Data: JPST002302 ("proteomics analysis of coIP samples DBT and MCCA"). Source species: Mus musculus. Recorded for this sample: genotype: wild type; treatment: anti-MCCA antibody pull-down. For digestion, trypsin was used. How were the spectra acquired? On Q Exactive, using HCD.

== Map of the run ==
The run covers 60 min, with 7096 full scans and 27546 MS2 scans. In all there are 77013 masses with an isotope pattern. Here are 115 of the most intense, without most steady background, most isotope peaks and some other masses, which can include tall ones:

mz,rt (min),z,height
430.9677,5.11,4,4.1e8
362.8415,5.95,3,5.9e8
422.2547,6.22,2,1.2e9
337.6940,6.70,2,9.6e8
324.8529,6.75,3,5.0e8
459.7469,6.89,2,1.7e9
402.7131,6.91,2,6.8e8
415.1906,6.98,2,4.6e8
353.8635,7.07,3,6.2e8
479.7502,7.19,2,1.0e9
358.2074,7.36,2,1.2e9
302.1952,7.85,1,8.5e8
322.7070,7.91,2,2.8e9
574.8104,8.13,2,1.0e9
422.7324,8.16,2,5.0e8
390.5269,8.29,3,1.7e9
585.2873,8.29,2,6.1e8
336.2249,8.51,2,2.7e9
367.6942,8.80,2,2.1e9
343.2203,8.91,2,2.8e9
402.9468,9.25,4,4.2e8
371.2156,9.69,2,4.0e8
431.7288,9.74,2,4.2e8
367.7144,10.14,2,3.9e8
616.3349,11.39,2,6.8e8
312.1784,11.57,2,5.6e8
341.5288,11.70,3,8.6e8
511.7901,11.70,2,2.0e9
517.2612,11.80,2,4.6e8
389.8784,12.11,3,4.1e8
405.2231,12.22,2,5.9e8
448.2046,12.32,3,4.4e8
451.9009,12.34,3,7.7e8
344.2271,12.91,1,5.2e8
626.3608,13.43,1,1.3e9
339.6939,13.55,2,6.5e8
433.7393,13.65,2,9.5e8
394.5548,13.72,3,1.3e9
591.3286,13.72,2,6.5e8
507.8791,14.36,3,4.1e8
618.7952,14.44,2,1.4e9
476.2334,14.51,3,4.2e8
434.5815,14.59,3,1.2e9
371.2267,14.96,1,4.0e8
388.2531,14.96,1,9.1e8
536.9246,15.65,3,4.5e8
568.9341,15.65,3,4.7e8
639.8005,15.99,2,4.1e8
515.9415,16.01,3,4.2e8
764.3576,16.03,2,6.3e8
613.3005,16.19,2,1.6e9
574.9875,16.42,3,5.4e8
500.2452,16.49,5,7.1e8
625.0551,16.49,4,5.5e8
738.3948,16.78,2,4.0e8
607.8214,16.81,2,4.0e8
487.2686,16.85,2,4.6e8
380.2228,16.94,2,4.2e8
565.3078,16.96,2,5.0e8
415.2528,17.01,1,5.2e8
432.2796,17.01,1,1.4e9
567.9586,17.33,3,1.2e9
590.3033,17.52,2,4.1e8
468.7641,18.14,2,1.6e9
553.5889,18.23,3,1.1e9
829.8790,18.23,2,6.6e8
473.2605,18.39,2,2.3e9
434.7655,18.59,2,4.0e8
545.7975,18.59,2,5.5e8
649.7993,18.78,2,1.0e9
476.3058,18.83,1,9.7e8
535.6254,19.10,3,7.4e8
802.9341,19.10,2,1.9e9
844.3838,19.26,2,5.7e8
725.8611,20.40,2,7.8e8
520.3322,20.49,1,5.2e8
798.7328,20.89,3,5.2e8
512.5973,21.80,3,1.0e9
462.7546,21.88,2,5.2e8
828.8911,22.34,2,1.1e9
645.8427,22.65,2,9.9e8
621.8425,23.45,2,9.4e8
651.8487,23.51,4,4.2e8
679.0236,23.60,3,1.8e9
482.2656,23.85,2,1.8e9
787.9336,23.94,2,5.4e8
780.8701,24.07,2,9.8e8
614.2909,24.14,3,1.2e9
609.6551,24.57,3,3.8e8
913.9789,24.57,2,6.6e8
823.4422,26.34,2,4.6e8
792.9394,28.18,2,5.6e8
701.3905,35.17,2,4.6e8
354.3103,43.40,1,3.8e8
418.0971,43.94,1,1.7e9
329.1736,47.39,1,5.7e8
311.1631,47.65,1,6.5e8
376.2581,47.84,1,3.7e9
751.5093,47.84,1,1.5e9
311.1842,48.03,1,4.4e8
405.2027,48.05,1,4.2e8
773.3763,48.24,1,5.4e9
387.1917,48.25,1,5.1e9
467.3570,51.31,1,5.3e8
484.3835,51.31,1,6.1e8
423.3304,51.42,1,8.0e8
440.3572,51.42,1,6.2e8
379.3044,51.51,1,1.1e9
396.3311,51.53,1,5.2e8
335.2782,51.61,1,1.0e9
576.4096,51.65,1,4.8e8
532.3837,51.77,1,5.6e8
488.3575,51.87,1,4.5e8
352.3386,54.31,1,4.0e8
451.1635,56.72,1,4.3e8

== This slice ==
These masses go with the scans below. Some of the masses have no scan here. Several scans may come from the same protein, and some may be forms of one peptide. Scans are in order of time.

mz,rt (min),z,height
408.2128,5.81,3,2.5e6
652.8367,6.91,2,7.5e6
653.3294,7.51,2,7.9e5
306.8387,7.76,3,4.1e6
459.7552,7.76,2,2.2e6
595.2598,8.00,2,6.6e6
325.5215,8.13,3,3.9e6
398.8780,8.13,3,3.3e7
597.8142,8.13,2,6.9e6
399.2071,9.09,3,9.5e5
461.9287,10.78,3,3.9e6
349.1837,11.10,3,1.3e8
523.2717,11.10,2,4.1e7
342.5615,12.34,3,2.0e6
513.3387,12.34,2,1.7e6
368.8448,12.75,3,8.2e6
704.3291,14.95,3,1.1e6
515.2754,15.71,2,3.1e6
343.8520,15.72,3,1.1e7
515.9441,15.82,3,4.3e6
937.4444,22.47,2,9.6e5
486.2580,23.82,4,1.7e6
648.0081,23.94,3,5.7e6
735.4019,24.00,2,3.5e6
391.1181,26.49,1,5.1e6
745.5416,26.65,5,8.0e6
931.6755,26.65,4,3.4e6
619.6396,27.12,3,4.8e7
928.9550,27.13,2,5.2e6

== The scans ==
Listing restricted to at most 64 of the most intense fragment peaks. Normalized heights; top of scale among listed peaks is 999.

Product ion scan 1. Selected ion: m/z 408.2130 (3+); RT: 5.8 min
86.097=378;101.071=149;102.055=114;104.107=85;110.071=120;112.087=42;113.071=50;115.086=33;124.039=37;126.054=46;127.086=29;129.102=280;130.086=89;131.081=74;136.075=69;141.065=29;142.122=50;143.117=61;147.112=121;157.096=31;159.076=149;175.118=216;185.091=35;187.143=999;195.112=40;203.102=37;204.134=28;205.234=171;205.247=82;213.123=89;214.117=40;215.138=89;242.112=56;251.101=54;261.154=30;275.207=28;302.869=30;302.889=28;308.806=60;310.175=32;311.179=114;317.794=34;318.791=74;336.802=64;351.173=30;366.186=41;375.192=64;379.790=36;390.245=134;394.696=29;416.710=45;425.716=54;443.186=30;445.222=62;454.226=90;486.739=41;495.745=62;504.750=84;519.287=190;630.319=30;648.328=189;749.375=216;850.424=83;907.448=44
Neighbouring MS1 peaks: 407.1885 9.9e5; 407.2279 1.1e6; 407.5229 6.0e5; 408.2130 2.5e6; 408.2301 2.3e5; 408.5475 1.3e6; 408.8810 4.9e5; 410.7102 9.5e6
Candidate: TLTGTTEESKR (secure)
Fragment assignments:
immonium L/I: 86.097
immonium E: 102.055
immonium R-NH3: 112.087
int. TG-CO: 131.081
int. TG-H2O: 141.065
int. TG: 159.076
y1: 175.118
int. TT-H2O: 185.091
a2: 187.143
int. TT: 203.102
b2: 215.138
y6-H2O++: 366.186
y6++: 375.192
y3: 390.245
y7-H2O++: 416.710
y7++: 425.716
y8-H2O++: 445.222
y8++: 454.226
y9-H2O++: 495.745
y9++: 504.750
y4: 519.287
y5-H2O: 630.319
y5: 648.328
y6: 749.375
y7: 850.424
y8: 907.448

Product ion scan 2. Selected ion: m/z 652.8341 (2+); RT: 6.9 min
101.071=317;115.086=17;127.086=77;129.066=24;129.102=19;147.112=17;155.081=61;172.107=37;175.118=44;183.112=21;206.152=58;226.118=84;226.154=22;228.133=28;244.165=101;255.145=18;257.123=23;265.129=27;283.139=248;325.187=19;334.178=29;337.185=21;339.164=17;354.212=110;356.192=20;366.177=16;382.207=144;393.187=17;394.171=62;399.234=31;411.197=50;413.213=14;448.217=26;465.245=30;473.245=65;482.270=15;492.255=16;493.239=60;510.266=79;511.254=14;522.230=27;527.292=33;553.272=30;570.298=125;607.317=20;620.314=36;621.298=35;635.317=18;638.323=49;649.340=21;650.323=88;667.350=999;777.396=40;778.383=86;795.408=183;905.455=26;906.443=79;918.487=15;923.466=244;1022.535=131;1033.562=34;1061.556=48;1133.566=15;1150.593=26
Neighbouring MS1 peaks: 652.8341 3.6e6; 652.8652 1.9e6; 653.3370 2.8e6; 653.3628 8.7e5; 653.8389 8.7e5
Candidate: GPQVQQPPPSNR (probable)
Fragment assignments:
immonium Q: 101.071
a2: 127.086
b2: 155.081
y1: 175.118
int. PQ: 226.118
int. QV: 228.133
a3: 255.145
int. QQ: 257.123
b3-H2O: 265.129
b3: 283.139
int. PQV: 325.187
y6++: 334.178
a4: 354.212
int. QVQ: 356.192
b4: 382.207
y4: 473.245
a5: 482.270
b5-H2O: 492.255
b5-NH3: 493.239
b5: 510.266
y5-NH3: 553.272
y5: 570.298
b6-H2O: 620.314
b6-NH3: 621.298
b6: 638.323
y6-H2O: 649.340
y6-NH3: 650.323
y6: 667.350
y7-H2O: 777.396
y7-NH3: 778.383
y7: 795.408
y8-H2O: 905.455
y8-NH3: 906.443
y8: 923.466
y9: 1022.535
y10-NH3: 1133.566
y10: 1150.593

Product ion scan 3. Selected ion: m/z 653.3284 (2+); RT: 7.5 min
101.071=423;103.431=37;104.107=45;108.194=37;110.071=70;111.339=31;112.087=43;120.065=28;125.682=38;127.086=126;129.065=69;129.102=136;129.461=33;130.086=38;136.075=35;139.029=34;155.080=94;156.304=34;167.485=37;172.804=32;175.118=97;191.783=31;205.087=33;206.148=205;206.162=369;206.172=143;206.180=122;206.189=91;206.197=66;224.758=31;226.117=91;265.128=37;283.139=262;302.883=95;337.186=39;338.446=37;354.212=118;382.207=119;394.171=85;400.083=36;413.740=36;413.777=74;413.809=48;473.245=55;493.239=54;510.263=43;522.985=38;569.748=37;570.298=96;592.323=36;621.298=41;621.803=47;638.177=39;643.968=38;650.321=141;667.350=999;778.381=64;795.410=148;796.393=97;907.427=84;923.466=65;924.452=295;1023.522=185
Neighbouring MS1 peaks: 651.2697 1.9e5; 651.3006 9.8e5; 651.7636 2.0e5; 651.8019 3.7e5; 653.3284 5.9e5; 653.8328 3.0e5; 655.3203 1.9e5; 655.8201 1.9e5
Against scan 2, the neutral mass is about 0.99 Da heavier. Shared peaks include that scan's b2, b3, b4, b5, y1, y4, y5 and y6. Shifted by that mass: that scan's y7 to 796.393, y8 to 924.452, y9 to 1023.522.
Candidate: GPQVQQ(deam)PPPSNR (favoured); or GPQVQ(deam)QPPPSNR (outside chance)
Same sequence; the site is what is uncertain.
Fragment assignments for the leading candidate:
immonium Q: 101.071
immonium R-NH3: 112.087
a2: 127.086
b2: 155.080
y1: 175.118
int. PQ: 226.117
b3-H2O: 265.128
b3: 283.139
a4: 354.212
b4: 382.207
y4: 473.245
b5-NH3: 493.239
b5: 510.263
y5: 570.298
b6-H2O: 621.298
y6-NH3: 650.321
y6: 667.350
y7-H2O: 778.381
y7: 796.393
y8-NH3: 907.427
y8: 924.452
y9: 1023.522

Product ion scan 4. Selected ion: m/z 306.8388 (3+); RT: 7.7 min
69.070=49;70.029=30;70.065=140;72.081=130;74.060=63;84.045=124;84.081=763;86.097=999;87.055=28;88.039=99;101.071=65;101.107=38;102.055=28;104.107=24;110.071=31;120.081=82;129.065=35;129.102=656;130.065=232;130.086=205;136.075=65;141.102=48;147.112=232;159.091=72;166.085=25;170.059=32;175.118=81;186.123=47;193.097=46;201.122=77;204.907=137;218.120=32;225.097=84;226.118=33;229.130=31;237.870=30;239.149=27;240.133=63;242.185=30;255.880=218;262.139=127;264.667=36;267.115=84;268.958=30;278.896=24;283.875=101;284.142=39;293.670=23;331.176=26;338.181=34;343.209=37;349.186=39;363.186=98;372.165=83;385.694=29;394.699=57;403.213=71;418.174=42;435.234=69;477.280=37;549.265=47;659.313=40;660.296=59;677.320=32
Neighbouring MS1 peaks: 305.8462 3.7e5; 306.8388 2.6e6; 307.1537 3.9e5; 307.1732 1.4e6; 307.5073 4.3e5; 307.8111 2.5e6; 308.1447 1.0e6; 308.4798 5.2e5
Candidate: LKQWTDK (secure)
Fragment assignments:
y1++: 74.060
immonium Q-NH3: 84.045
immonium K-NH3: 84.081
immonium L/I: 86.097
immonium D: 88.039
immonium Q: 101.071
immonium K: 101.107
y1-H2O: 129.102
y1-NH3: 130.086
y1: 147.112
immonium W: 159.091
b2: 242.185
y2: 262.139
y3: 363.186
y6-NH3++: 394.699
y6++: 403.213
y4: 549.265
y5-H2O: 659.313
y5-NH3: 660.296
y5: 677.320

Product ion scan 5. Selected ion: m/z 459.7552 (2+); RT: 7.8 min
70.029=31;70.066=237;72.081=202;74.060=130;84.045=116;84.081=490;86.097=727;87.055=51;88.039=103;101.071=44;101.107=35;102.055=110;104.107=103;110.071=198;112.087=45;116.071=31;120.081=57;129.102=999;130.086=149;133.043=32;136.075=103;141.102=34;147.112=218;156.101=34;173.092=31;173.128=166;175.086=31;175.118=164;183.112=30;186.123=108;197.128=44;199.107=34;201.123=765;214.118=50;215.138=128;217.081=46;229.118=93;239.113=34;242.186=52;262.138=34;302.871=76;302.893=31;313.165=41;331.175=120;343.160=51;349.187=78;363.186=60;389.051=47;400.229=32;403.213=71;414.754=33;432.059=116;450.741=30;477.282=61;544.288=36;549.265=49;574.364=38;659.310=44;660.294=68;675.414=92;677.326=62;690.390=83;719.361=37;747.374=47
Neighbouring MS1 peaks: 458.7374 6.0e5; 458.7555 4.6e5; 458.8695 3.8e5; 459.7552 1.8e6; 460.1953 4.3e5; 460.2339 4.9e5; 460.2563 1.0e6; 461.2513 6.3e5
The same neutral mass as scan 4, at another charge and at about the same time. Recurring here: that scan's b2, y1, y2, y3, y4, y5 and y6++.
Candidate: LKQWTDK (secure)
Fragment assignments:
immonium T: 74.060
immonium Q-NH3: 84.045
immonium K-NH3: 84.081
immonium L/I: 86.097
immonium D: 88.039
immonium Q: 101.071
immonium K: 101.107
y1-H2O: 129.102
y1-NH3: 130.086
y1: 147.112
b2: 242.186
y2: 262.138
y3: 363.186
y6++: 403.213
int. KQWT: 544.288
y4: 549.265
y5-H2O: 659.310
y5-NH3: 660.294
y5: 677.326

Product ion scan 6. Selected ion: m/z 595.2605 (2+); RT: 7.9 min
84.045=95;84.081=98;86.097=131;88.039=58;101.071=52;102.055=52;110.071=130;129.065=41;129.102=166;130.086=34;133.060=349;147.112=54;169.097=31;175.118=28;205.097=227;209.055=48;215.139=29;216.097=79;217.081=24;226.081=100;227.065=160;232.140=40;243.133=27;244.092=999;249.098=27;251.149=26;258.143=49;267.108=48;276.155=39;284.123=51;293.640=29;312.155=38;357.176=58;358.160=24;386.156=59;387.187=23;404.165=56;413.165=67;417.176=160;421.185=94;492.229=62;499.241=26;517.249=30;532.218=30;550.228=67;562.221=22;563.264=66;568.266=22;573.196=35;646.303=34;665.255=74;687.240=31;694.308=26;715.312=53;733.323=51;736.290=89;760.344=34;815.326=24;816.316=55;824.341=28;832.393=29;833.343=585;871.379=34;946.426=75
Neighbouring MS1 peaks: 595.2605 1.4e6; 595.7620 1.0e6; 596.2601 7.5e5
Candidate: DQLPADEC(cam)NK (secure)
Fragment assignments:
immonium E-H2O: 84.045
immonium K-NH3: 84.081
immonium L/I: 86.097
a1: 88.039
immonium Q: 101.071
immonium E: 102.055
y1-H2O: 129.102
y1-NH3: 130.086
y1: 147.112
int. PA: 169.097
a2: 216.097
b2-H2O: 226.081
b2-NH3: 227.065
b2: 244.092
int. PAD: 284.123
b3: 357.176
int. PADE: 413.165
y7++: 417.176
y3: 421.185
y4-H2O: 532.218
y4: 550.228
int. PADEC(cam): 573.196
y5: 665.255
int. PADEC(cam)N: 687.240
y6: 736.290
y7-H2O: 815.326
y7-NH3: 816.316
y7: 833.343
y8: 946.426

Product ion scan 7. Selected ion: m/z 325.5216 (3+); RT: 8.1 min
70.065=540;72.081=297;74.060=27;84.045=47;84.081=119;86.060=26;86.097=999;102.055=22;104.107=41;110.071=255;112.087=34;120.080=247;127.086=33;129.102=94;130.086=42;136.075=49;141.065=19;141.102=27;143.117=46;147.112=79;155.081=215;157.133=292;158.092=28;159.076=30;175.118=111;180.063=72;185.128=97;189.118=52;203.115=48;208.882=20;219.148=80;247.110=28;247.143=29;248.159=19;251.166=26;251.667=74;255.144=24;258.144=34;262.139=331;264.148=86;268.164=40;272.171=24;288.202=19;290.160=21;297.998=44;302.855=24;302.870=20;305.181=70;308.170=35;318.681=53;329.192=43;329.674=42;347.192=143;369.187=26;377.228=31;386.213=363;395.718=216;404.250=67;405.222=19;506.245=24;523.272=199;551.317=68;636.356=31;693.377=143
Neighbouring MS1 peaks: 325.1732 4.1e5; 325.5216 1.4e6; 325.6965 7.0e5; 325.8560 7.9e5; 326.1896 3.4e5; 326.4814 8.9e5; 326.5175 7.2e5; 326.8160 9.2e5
Candidate: LAPGLHGGPR (secure)
Fragment assignments:
immonium P: 70.065
immonium L/I: 86.097
immonium H: 110.071
immonium R-NH3: 112.087
int. PG-CO: 127.086
int. PG: 155.081
a2: 157.133
y1-NH3: 158.092
y1: 175.118
b2: 185.128
y2-NH3: 255.144
y5++: 262.139
y8+++: 264.148
int. PGL: 268.164
y2: 272.171
int. GLH: 308.170
y6++: 318.681
y3: 329.192
y7++: 347.192
y4-NH3: 369.187
y4: 386.213
y8++: 395.718
int. PGLH: 405.222
y5-NH3: 506.245
y5: 523.272
y6: 636.356
y7: 693.377

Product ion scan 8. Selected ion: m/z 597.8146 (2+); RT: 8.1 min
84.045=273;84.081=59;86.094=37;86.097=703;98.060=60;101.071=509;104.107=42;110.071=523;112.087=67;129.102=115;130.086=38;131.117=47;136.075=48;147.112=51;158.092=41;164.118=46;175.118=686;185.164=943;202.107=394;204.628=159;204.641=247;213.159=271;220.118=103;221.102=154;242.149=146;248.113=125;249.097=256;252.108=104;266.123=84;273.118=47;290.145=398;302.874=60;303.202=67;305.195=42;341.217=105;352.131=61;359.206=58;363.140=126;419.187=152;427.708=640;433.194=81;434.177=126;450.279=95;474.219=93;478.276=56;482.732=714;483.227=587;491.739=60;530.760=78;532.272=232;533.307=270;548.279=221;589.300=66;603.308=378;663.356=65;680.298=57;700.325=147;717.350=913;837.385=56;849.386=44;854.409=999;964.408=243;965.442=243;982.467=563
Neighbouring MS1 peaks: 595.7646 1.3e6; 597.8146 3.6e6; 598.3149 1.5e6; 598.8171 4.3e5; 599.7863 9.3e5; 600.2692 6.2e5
Candidate: VIQHNALEDR (secure)
Fragment assignments:
immonium E-H2O: 84.045
immonium L/I: 86.097
immonium Q: 101.071
immonium H: 110.071
immonium R-NH3: 112.087
y1-NH3: 158.092
y1: 175.118
a2: 185.164
b2: 213.159
int. IQ: 242.149
int. HN: 252.108
int. QH: 266.123
y2-NH3: 273.118
y2: 290.145
b3: 341.217
y3: 419.187
y7++: 427.708
a4: 450.279
b4: 478.276
y8-H2O++: 482.732
y8-NH3++: 483.227
y8++: 491.739
y4: 532.272
y9++: 548.279
precursor-NH3++: 589.300
y5: 603.308
b6: 663.356
y6-NH3: 700.325
y6: 717.350
y7-NH3: 837.385
y7: 854.409
y8-NH3: 965.442
y8: 982.467

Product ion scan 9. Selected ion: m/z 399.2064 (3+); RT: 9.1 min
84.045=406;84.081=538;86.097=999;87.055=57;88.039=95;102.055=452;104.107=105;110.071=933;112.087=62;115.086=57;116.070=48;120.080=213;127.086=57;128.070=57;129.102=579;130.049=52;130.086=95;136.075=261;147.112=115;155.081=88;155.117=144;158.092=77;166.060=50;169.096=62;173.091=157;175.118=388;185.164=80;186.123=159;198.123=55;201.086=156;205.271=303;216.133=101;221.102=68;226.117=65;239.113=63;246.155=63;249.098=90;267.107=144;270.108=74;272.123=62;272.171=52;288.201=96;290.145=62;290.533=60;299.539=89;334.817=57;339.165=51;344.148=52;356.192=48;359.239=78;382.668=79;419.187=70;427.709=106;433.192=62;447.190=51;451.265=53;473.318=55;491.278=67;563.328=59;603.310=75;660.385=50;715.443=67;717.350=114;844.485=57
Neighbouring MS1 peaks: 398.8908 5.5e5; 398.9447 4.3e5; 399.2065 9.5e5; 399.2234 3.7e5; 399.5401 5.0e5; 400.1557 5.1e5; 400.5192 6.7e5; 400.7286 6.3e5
Compared with scan 8, this peptide measures about 0.98 Da heavier. Shared peaks include scan 8's y1, y2, y3, y5, y6 and y7++.
Candidate: VIQ(deam)HNALEDR (favoured)
Fragment assignments:
immonium E-H2O: 84.045
immonium L/I: 86.097
immonium N: 87.055
immonium D: 88.039
immonium E: 102.055
immonium H: 110.071
immonium R-NH3: 112.087
y1-NH3: 158.092
y1: 175.118
a2: 185.164
y2: 290.145
y3: 419.187
y7++: 427.709
y5: 603.310
y6: 717.350

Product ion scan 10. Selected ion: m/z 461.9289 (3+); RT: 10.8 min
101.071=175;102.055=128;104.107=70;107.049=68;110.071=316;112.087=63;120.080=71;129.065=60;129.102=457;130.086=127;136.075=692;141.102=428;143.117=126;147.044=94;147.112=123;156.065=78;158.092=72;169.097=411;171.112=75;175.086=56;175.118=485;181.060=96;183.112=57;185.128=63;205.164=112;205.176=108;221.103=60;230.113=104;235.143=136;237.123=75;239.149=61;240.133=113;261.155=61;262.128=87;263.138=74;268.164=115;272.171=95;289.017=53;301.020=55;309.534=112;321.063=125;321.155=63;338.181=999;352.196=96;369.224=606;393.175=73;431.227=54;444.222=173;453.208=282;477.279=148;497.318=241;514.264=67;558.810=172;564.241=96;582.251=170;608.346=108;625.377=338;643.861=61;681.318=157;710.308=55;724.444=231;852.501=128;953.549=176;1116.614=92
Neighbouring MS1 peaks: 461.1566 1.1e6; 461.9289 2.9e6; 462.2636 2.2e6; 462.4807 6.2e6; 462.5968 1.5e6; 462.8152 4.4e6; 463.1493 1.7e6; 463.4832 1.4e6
Candidate: PAVYTQVQKPPR (secure)
Fragment assignments:
immonium Q: 101.071
immonium R-NH3: 112.087
immonium Y: 136.075
a2: 141.102
int. AV-CO: 143.117
y1-NH3: 158.092
b2: 169.097
int. AV: 171.112
y1: 175.118
int. TQ: 230.113
int. VY-CO: 235.143
int. VY: 263.138
b3: 268.164
y2: 272.171
y3-NH3: 352.196
y3: 369.224
int. YTQ: 393.175
b4: 431.227
y8++: 477.279
y4: 497.318
b5-H2O: 514.264
y9++: 558.810
y10++: 608.346
y5: 625.377
y11++: 643.861
y6: 724.444
y7: 852.501
y8: 953.549
y9: 1116.614

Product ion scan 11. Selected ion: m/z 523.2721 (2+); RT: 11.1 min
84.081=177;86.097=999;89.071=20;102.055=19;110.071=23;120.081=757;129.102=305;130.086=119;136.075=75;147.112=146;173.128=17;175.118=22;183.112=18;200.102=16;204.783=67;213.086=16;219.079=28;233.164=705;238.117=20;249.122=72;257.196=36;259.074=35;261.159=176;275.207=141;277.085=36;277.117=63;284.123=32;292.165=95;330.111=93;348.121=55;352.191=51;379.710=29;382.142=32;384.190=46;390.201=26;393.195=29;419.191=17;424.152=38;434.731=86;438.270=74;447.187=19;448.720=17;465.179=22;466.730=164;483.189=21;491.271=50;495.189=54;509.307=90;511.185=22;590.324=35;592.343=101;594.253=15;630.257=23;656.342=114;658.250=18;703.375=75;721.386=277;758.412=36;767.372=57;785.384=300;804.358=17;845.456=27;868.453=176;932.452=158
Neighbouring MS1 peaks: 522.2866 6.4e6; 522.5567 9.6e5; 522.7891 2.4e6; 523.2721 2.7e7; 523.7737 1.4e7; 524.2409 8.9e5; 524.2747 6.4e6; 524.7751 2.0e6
Candidate: LFEM(ox)AYKK (secure)
Fragment assignments:
immonium K-NH3: 84.081
immonium L/I: 86.097
immonium E: 102.055
immonium F: 120.081
y1-H2O: 129.102
y1-NH3: 130.086
immonium Y: 136.075
y1: 147.112
int. M(ox)A: 219.079
a2: 233.164
int. FE-CO: 249.122
y2-H2O: 257.196
int. EM(ox)-H2O: 259.074
b2: 261.159
y2: 275.207
int. EM(ox): 277.085
int. FE: 277.117
int. YK: 292.165
int. EM(ox)A-H2O: 330.111
int. EM(ox)A: 348.121
int. M(ox)AY: 382.142
y6-H2O++: 384.190
b3: 390.201
y6++: 393.195
int. FEM(ox): 424.152
y7-CH4SO++: 434.731
y3: 438.270
y7++: 466.730
precursor-CH4SO++: 491.271
int. FEM(ox)A: 495.189
y4: 509.307
int. EM(ox)AY: 511.185
y5-CH4SO: 592.343
y5: 656.342
y6-CH4SO: 721.386
y6-H2O: 767.372
y6: 785.384
y7-CH4SO: 868.453
y7: 932.452

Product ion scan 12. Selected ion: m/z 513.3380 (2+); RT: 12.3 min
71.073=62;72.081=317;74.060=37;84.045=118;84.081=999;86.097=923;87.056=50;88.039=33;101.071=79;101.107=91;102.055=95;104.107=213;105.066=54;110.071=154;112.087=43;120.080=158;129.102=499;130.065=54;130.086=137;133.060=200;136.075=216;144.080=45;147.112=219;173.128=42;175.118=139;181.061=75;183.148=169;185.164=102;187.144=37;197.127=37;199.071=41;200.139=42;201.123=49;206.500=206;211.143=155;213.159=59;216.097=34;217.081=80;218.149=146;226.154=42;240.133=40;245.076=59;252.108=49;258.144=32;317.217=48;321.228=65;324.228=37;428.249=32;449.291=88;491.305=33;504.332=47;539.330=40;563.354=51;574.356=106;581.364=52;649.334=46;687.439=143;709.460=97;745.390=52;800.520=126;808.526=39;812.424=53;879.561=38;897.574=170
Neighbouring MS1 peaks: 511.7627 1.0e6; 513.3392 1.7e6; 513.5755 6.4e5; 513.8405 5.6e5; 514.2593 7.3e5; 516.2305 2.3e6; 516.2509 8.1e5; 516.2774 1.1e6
Candidate: KPLIGTVVAK (secure)
Fragment assignments:
immonium V: 72.081
immonium T: 74.060
immonium K-NH3: 84.081
immonium L/I: 86.097
a1: 101.107
y1-H2O: 129.102
y1-NH3: 130.086
y1: 147.112
y2-H2O: 200.139
y2-NH3: 201.123
y2: 218.149
b2: 226.154
int. GTV-H2O: 240.133
int. GTV: 258.144
y3: 317.217
b3-H2O: 321.228
int. PLI: 324.228
y9++: 449.291
precursor-H2O++: 504.332
y6: 574.356
int. PLIGTV: 581.364
y7: 687.439
b7: 709.460
y8: 800.520
b8: 808.526
b9: 879.561
y9: 897.574

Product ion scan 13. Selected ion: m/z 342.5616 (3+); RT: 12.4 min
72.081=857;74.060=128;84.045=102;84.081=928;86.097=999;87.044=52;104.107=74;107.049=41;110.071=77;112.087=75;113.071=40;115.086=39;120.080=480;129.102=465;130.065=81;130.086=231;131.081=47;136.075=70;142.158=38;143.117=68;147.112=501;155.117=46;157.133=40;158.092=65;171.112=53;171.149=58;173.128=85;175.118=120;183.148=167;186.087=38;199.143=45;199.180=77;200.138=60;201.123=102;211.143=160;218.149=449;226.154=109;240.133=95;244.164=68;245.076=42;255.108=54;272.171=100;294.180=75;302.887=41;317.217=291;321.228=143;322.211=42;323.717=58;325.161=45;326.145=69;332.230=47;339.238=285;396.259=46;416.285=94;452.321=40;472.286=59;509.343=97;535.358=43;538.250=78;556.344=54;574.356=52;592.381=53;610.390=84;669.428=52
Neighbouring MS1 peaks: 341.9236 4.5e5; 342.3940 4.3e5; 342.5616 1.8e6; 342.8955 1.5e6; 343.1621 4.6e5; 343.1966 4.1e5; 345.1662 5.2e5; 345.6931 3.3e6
The same neutral mass as scan 12, at another charge and at about the same time. Shared peaks include scan 12's b2, y1, y2, y3 and y6.
Candidate: KPLIGTVVAK (secure)
Fragment assignments:
immonium V: 72.081
y1++: 74.060
immonium K-NH3: 84.081
immonium L/I: 86.097
y1-H2O: 129.102
y1-NH3: 130.086
int. IG-CO: 143.117
y1: 147.112
int. IG: 171.112
int. VV-CO: 171.149
int. PL-CO: 183.148
int. VV: 199.143
y2-H2O: 200.138
y2-NH3: 201.123
int. PL: 211.143
y2: 218.149
b2: 226.154
y3: 317.217
b3-H2O: 321.228
b3-NH3: 322.211
b3: 339.238
y4: 416.285
b4: 452.321
b5: 509.343
y6-H2O: 556.344
y6: 574.356
b6-H2O: 592.381
b6: 610.390
y7-H2O: 669.428

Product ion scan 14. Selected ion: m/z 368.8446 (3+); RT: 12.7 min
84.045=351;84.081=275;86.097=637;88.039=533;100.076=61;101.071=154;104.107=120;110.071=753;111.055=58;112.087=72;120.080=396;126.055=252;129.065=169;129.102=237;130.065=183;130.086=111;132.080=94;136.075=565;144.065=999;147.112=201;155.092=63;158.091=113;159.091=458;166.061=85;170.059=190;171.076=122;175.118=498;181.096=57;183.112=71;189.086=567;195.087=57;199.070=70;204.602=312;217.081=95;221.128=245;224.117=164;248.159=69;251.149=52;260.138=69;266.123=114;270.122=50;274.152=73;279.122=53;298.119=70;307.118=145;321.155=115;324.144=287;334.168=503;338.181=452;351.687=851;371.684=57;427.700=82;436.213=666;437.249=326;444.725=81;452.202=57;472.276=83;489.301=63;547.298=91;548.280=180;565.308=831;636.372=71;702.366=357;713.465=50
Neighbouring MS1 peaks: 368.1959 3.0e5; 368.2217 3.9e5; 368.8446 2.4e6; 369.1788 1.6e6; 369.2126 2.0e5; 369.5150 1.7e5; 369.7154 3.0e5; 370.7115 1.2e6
Candidate: DTWHQVYR (secure)
Fragment assignments:
immonium Q-NH3: 84.045
a1: 88.039
immonium Q: 101.071
immonium H: 110.071
immonium R-NH3: 112.087
immonium Y: 136.075
y1-NH3: 158.091
immonium W: 159.091
y1: 175.118
a2: 189.086
b2-H2O: 199.070
b2: 217.081
int. HQ: 266.123
y2-NH3: 321.155
int. WH: 324.144
y2: 338.181
y5++: 351.687
y6-NH3++: 436.213
y3: 437.249
y6++: 444.725
int. WHQ: 452.202
y4-H2O: 547.298
y4-NH3: 548.280
y4: 565.308
y5: 702.366

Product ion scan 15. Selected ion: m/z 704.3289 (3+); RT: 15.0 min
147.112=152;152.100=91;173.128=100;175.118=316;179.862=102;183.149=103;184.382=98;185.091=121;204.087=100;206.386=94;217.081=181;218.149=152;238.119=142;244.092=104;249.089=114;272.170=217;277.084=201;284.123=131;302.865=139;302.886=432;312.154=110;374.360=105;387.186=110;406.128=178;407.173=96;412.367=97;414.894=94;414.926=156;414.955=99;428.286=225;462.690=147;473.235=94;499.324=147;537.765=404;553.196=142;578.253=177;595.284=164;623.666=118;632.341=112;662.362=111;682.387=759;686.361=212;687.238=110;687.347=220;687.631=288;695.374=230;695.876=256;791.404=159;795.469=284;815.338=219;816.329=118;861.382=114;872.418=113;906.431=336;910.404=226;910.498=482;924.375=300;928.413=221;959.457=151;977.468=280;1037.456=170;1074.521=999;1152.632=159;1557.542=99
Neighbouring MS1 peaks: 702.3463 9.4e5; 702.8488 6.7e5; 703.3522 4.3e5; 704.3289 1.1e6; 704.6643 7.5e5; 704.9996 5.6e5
Candidate: M(ox)EEFKDQLPADEC(cam)NKLK (secure)
Fragment assignments:
y1: 147.112
a2: 249.089
b2: 277.084
int. PAD: 284.123
b3: 406.128
b7++: 462.690
y9++: 537.765
b4: 553.196
y5: 662.362
int. PADEC(cam)N: 687.238
y6: 791.404
y7: 906.431
b7: 924.375
y8-H2O: 959.457
y8: 977.468
b8: 1037.456
y9: 1074.521

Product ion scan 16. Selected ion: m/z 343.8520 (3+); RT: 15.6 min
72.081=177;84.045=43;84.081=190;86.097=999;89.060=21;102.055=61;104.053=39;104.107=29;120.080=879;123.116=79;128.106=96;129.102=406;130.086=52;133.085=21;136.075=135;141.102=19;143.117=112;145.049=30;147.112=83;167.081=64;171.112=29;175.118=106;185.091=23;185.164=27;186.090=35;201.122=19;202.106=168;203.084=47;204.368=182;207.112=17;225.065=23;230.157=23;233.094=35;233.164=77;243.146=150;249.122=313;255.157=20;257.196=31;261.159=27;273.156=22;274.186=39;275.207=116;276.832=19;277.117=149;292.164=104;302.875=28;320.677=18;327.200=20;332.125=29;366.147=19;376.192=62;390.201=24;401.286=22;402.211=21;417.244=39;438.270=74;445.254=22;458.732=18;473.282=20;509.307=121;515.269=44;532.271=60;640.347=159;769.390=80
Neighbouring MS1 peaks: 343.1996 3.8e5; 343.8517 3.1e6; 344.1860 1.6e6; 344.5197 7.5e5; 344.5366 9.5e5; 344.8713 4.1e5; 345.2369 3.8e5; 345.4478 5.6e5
Relative to scan 11, this peptide measures about 16.00 Da lighter. The peaks in common include scan 11's b2, b3, y1, y2, y3 and y4. Shifted by that mass, divided by the ion's charge: scan 11's y5 to 640.347, y6 to 769.390, y7++ to 458.732.
Candidate: LFEMAYKK (secure)
Fragment assignments:
immonium E-H2O: 84.045
immonium K-NH3: 84.081
immonium L/I: 86.097
immonium E: 102.055
immonium M: 104.053
immonium F: 120.080
y1-H2O: 129.102
y1-NH3: 130.086
immonium Y: 136.075
y1: 147.112
int. MA: 203.084
a2: 233.164
b2-H2O: 243.146
int. FE-CO: 249.122
y4++: 255.157
y2-H2O: 257.196
b2: 261.159
y2: 275.207
int. FE: 277.117
int. YK: 292.164
y5++: 320.677
int. EMA: 332.125
int. MAY: 366.147
y6-H2O++: 376.192
b3: 390.201
y3: 438.270
y7++: 458.732
y4: 509.307
y5: 640.347
y6: 769.390

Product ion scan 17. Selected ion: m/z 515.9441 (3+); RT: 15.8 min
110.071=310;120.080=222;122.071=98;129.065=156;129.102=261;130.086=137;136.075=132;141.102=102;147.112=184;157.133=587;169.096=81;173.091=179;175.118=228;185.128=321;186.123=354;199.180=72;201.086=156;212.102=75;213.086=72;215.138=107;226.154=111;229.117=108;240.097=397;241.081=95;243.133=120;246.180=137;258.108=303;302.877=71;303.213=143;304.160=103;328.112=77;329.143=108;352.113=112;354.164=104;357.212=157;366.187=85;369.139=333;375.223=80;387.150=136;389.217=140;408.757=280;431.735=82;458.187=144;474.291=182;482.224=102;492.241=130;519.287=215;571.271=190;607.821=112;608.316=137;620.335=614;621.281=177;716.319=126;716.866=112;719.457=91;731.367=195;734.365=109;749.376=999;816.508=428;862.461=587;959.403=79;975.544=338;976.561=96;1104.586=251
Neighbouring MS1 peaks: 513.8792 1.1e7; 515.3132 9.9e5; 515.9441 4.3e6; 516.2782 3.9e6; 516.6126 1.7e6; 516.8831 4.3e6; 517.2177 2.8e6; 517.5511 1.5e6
Candidate: KLAEQELIETSER (uncertain); or AIEGAQ(deam)RAAAMARTK (outside chance)
Different peptides fit this precursor.
Fragment assignments for the leading candidate:
y1: 175.118
y2: 304.160
y4: 492.241
y5: 621.281
y6: 734.365

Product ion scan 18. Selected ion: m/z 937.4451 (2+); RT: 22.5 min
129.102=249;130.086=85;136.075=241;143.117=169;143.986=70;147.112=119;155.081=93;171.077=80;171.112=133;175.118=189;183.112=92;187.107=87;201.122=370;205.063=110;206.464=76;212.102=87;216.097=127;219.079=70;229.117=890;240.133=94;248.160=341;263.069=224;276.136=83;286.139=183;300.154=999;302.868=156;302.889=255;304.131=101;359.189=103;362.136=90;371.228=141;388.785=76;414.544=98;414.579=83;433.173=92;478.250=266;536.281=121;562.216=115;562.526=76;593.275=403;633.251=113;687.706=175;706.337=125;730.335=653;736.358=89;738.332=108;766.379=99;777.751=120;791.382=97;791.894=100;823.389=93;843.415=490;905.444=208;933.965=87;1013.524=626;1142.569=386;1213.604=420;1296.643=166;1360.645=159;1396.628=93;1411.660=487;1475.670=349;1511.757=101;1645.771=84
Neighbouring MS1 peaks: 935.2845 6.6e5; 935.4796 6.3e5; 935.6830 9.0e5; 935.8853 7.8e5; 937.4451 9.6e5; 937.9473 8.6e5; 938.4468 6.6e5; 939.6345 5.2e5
Candidate: VEAVN(deam)M(ox)AEGIIHDTETK (secure)
Fragment assignments:
y1-H2O: 129.102
y1-NH3: 130.086
int. AV-CO: 143.117
y1: 147.112
int. AV: 171.112
a2: 201.122
int. M(ox)A: 219.079
b2: 229.117
y2: 248.160
int. N(deam)M(ox): 263.069
int. AVN(deam): 286.139
b3: 300.154
y3-H2O: 359.189
int. VN(deam)M(ox): 362.136
int. AVN(deam)M(ox): 433.173
y4: 478.250
y5: 593.275
y13-CH4SO++: 706.337
y6: 730.335
y13++: 738.332
y15++: 823.389
y7: 843.415
precursor-CH4SO++: 905.444
y9: 1013.524
y10: 1142.569
y11: 1213.604
y12-CH4SO: 1296.643
y12: 1360.645
b13: 1396.628
y13-CH4SO: 1411.660
y13: 1475.670
y15: 1645.771

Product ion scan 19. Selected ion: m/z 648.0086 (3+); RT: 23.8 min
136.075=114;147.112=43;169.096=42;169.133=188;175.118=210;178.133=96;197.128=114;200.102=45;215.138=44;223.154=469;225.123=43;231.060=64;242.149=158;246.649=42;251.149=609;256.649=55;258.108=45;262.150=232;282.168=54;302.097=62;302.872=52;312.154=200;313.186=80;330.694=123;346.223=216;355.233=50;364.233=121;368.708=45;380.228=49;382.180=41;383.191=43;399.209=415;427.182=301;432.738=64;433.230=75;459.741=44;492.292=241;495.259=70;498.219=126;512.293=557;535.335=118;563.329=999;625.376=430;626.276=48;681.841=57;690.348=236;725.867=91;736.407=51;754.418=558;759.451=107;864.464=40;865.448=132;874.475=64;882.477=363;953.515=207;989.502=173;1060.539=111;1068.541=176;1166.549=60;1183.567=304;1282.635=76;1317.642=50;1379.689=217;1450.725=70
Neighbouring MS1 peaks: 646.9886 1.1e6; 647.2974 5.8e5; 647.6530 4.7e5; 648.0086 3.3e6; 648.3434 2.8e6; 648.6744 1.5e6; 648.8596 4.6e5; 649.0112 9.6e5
Candidate: HLLQAPVDDAQEILHSR (secure)
Fragment assignments:
int. AP: 169.096
int. PV-CO: 169.133
y1: 175.118
int. PV: 197.128
int. QA: 200.102
a2: 223.154
int. DD: 231.060
int. LQ: 242.149
b4++: 246.649
b2: 251.149
y4++: 256.649
int. QE: 258.108
y2: 262.150
b5++: 282.168
int. DDA: 302.097
int. PVD: 312.154
int. LQA: 313.186
b6++: 330.694
b3-H2O: 346.223
int. LLQ: 355.233
b3: 364.233
y6-H2O++: 368.708
b7++: 380.228
y3-NH3: 382.180
int. APVD: 383.191
y3: 399.209
int. PVDD: 427.182
y7-H2O++: 432.738
y7-NH3++: 433.230
b4: 492.292
b9++: 495.259
int. PVDDA: 498.219
y4: 512.293
a5: 535.335
b5: 563.329
y5: 625.376
int. PVDDAQ: 626.276
y12++: 690.348
y13++: 725.867
y6-H2O: 736.407
y6: 754.418
b7: 759.451
y7-H2O: 864.464
y7-NH3: 865.448
b8: 874.475
y7: 882.477
y8: 953.515
b9: 989.502
b10: 1060.539
y9: 1068.541
y10-NH3: 1166.549
y10: 1183.567
y11: 1282.635
b12: 1317.642
y12: 1379.689
y13: 1450.725

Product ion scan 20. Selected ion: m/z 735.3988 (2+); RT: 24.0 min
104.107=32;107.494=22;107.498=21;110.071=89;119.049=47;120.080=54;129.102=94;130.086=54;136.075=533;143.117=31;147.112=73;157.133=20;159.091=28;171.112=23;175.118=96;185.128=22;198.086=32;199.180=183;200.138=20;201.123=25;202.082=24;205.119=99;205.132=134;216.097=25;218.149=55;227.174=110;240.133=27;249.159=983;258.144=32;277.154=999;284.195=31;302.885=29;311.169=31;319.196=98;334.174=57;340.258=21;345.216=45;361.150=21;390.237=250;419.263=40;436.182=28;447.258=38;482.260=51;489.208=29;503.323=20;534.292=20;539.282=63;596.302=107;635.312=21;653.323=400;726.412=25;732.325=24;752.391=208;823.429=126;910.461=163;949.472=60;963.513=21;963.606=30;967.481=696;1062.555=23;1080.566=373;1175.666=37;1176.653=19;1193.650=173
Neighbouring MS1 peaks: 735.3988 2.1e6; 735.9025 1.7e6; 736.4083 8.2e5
Candidate: YIILGSAVGGGYTAK (secure)
Fragment assignments:
y1-H2O: 129.102
y1-NH3: 130.086
immonium Y: 136.075
int. LG-CO: 143.117
y1: 147.112
int. LG: 171.112
int. GSA-H2O: 198.086
int. II-CO: 199.180
y2-H2O: 200.138
y2-NH3: 201.123
int. GSA: 216.097
y2: 218.149
int. II: 227.174
int. LGS-H2O: 240.133
a2: 249.159
int. LGS: 258.144
b2: 277.154
int. ILG: 284.195
y3: 319.196
int. IIL: 340.258
b3: 390.237
y4: 482.260
b4: 503.323
y5: 539.282
y6: 596.302
y7-H2O: 635.312
y7: 653.323
y8: 752.391
y9: 823.429
y10: 910.461
y11-H2O: 949.472
y11: 967.481
y12-H2O: 1062.555
y12: 1080.566
y13: 1193.650

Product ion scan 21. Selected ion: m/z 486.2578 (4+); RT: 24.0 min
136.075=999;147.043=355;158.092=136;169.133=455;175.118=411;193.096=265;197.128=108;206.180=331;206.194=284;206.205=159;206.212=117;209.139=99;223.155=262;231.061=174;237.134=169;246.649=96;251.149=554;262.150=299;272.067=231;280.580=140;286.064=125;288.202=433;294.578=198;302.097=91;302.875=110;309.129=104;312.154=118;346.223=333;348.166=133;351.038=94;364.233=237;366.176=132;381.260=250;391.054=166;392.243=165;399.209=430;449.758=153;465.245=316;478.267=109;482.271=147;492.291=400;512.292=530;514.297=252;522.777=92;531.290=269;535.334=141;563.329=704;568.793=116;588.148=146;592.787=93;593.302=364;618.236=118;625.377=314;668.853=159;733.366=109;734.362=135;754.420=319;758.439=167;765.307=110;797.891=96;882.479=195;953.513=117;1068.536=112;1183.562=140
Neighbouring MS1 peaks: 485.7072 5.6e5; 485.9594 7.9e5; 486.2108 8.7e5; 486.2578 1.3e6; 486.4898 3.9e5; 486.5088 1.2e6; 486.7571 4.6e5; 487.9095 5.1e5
Same neutral mass as scan 19, in a different charge state and at about the same time. Recurring here: scan 19's y3, y4, y5, y6, y7, y8, y9 and y10.
Candidate: HLLQAPVDDAQEILHSR (secure)
Fragment assignments:
y1-NH3: 158.092
y1: 175.118
a2: 223.155
b4++: 246.649
b2: 251.149
y2: 262.150
int. DDA: 302.097
int. PVD: 312.154
b3-H2O: 346.223
b3: 364.233
y3: 399.209
b4: 492.291
y4: 512.292
a5: 535.334
b5: 563.329
y5: 625.377
y6: 754.420
y7: 882.479
y8: 953.513
y9: 1068.536
y10: 1183.562

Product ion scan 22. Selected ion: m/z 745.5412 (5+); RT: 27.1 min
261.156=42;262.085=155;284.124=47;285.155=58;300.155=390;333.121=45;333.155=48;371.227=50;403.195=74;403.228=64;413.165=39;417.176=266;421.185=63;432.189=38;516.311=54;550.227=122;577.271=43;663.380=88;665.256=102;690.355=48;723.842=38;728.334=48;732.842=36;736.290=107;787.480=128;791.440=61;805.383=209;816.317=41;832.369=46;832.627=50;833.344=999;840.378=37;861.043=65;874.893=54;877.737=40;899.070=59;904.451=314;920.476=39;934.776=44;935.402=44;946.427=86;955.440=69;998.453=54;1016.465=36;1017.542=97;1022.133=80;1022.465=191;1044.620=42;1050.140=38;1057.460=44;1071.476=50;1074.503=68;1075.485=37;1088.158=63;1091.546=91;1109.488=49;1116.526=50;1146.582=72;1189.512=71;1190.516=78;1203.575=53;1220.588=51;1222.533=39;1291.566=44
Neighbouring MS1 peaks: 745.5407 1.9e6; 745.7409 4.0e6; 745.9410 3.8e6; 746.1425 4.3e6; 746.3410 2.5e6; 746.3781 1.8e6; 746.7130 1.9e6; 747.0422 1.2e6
Relative to scan 6, this peptide measures about 2534.16 Da heavier. The peaks in common include that scan's y3, y4, y5, y6, y7, y7++ and y8.
Candidate: VEAVNM(ox)AEGIIHDTETKM(ox)EEFKDQLPADEC(cam)NK (secure)
Fragment assignments:
y2: 261.156
int. NM(ox): 262.085
int. PAD: 284.124
int. AVN: 285.155
b3: 300.155
int. NM(ox)A: 333.121
int. PADE: 413.165
y7++: 417.176
y3: 421.185
int. AVNM(ox): 432.189
y4: 550.227
y5: 665.256
y12-H2O++: 723.842
y12++: 732.842
y6: 736.290
y7-NH3: 816.317
y7: 833.344
y21+++: 861.043
y15++: 935.402
y8: 946.427
y24+++: 955.440
y25+++: 998.453
y26+++: 1022.133
y26+++ iso1: 1022.465
y9-NH3: 1057.460
y10: 1189.512
y10 iso1: 1190.516
y20++: 1222.533

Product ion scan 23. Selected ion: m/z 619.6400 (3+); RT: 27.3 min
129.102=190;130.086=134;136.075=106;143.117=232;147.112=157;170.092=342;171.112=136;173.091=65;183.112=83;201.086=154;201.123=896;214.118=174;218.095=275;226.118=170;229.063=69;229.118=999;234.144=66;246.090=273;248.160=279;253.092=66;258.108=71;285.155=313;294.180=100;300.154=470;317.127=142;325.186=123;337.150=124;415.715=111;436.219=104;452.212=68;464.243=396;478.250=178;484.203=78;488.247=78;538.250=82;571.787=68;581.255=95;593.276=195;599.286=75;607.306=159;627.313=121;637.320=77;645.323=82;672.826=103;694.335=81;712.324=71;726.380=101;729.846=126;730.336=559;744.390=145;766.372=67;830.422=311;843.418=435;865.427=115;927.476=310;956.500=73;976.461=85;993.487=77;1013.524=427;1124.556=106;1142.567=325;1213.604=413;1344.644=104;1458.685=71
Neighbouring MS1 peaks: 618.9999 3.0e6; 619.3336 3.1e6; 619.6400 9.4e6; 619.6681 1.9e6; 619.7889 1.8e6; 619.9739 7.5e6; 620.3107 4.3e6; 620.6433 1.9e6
Compared with scan 18, the neutral mass is about 16.98 Da lighter. Shared peaks include that scan's y2, y4, y5, y6, y7, y9, y10 and y11. Moved by the same mass, divided by the ion's charge: scan 18's y13 to 1458.685, y13++ to 729.846.
Candidate: VEAVNMAEGIIHDTETK (secure)
Fragment assignments:
y1-H2O: 129.102
y1-NH3: 130.086
int. AV-CO: 143.117
y1: 147.112
int. AV: 171.112
int. EA-CO: 173.091
int. EA: 201.086
a2: 201.123
int. VN: 214.118
int. NM-CO: 218.095
b2: 229.118
int. NM: 246.090
y2: 248.160
int. HD: 253.092
int. AEG: 258.108
int. AVN: 285.155
b3: 300.154
int. NMA: 317.127
y4: 478.250
y10++: 571.787
y5: 593.276
y11++: 607.306
y12++: 672.826
y6-H2O: 712.324
y13++: 729.846
y6: 730.336
y7: 843.418
y8: 956.500
y9: 1013.524
y10-H2O: 1124.556
y10: 1142.567
y11: 1213.604
y12: 1344.644
y13: 1458.685

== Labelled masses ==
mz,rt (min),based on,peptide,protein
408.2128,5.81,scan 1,TLTGTTEESKR,Col6a3
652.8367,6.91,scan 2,GPQVQQPPPSNR,Sec23a
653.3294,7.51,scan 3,GPQVQQ(deam)PPPSNR (site uncertain),Sec23a
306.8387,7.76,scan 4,LKQWTDK,Opa1
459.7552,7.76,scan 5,LKQWTDK,Opa1
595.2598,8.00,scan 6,DQLPADEC(cam)NK,Hspa9
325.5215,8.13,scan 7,LAPGLHGGPR,Cdh5
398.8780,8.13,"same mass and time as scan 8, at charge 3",VIQHNALEDR,Opa1
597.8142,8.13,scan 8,VIQHNALEDR,Opa1
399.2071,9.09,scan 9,VIQ(deam)HNALEDR (uncertain),"Opa1, if the peptide is right"
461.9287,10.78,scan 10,PAVYTQVQKPPR,Cdh5
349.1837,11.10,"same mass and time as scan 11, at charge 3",LFEM(ox)AYKK,Hspa9
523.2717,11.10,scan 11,LFEM(ox)AYKK,Hspa9
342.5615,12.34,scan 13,KPLIGTVVAK,Cdh5
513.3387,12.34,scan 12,KPLIGTVVAK,Cdh5
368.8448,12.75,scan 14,DTWHQVYR,Opa1
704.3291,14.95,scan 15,M(ox)EEFKDQLPADEC(cam)NKLK,Hspa9
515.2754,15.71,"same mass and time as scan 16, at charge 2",LFEMAYKK,Hspa9
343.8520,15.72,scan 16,LFEMAYKK,Hspa9
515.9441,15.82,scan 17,KLAEQELIETSER (only a guess),"Myh6 (or a close relative), if the peptide is right"
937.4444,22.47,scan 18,VEAVN(deam)M(ox)AEGIIHDTETK,Hspa9
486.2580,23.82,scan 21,HLLQAPVDDAQEILHSR,Sec23a
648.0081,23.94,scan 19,HLLQAPVDDAQEILHSR,Sec23a
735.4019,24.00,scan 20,YIILGSAVGGGYTAK,Opa1
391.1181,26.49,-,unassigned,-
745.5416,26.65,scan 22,VEAVNM(ox)AEGIIHDTETKM(ox)EEFKDQLPADEC(cam)NK,Hspa9
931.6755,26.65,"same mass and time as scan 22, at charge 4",VEAVNM(ox)AEGIIHDTETKM(ox)EEFKDQLPADEC(cam)NK,Hspa9
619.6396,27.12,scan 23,VEAVNMAEGIIHDTETK,Hspa9
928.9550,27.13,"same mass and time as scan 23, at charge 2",VEAVNMAEGIIHDTETK,Hspa9

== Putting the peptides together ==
- Scans 2, 3, 19 and 21: 2 peptides of Protein transport protein Sec23A (Sec23a, Q01405). These scans cover residues 217-228 and 683-699 of its 765 residues.
- Scans 4, 5, 8, 14 and 20: 4 peptides of Dynamin-like GTPase OPA1, mitochondrial (Opa1, P58281). These scans cover residues 102-116, 657-663, 724-733 and 835-842 of its 960 residues. Scan 9 may belong here too.
- Scans 6, 11, 15, 16, 18, 22 and 23: 5 peptides of Stress-70 protein, mitochondrial (Hspa9, P38647). These scans cover residues 579-612 and 647-654 of its 679 residues.
- Scans 7, 10, 12 and 13: 3 peptides of Cadherin-5 (Cdh5, P55284). These scans cover residues 386-395 and 682-703 of its 784 residues.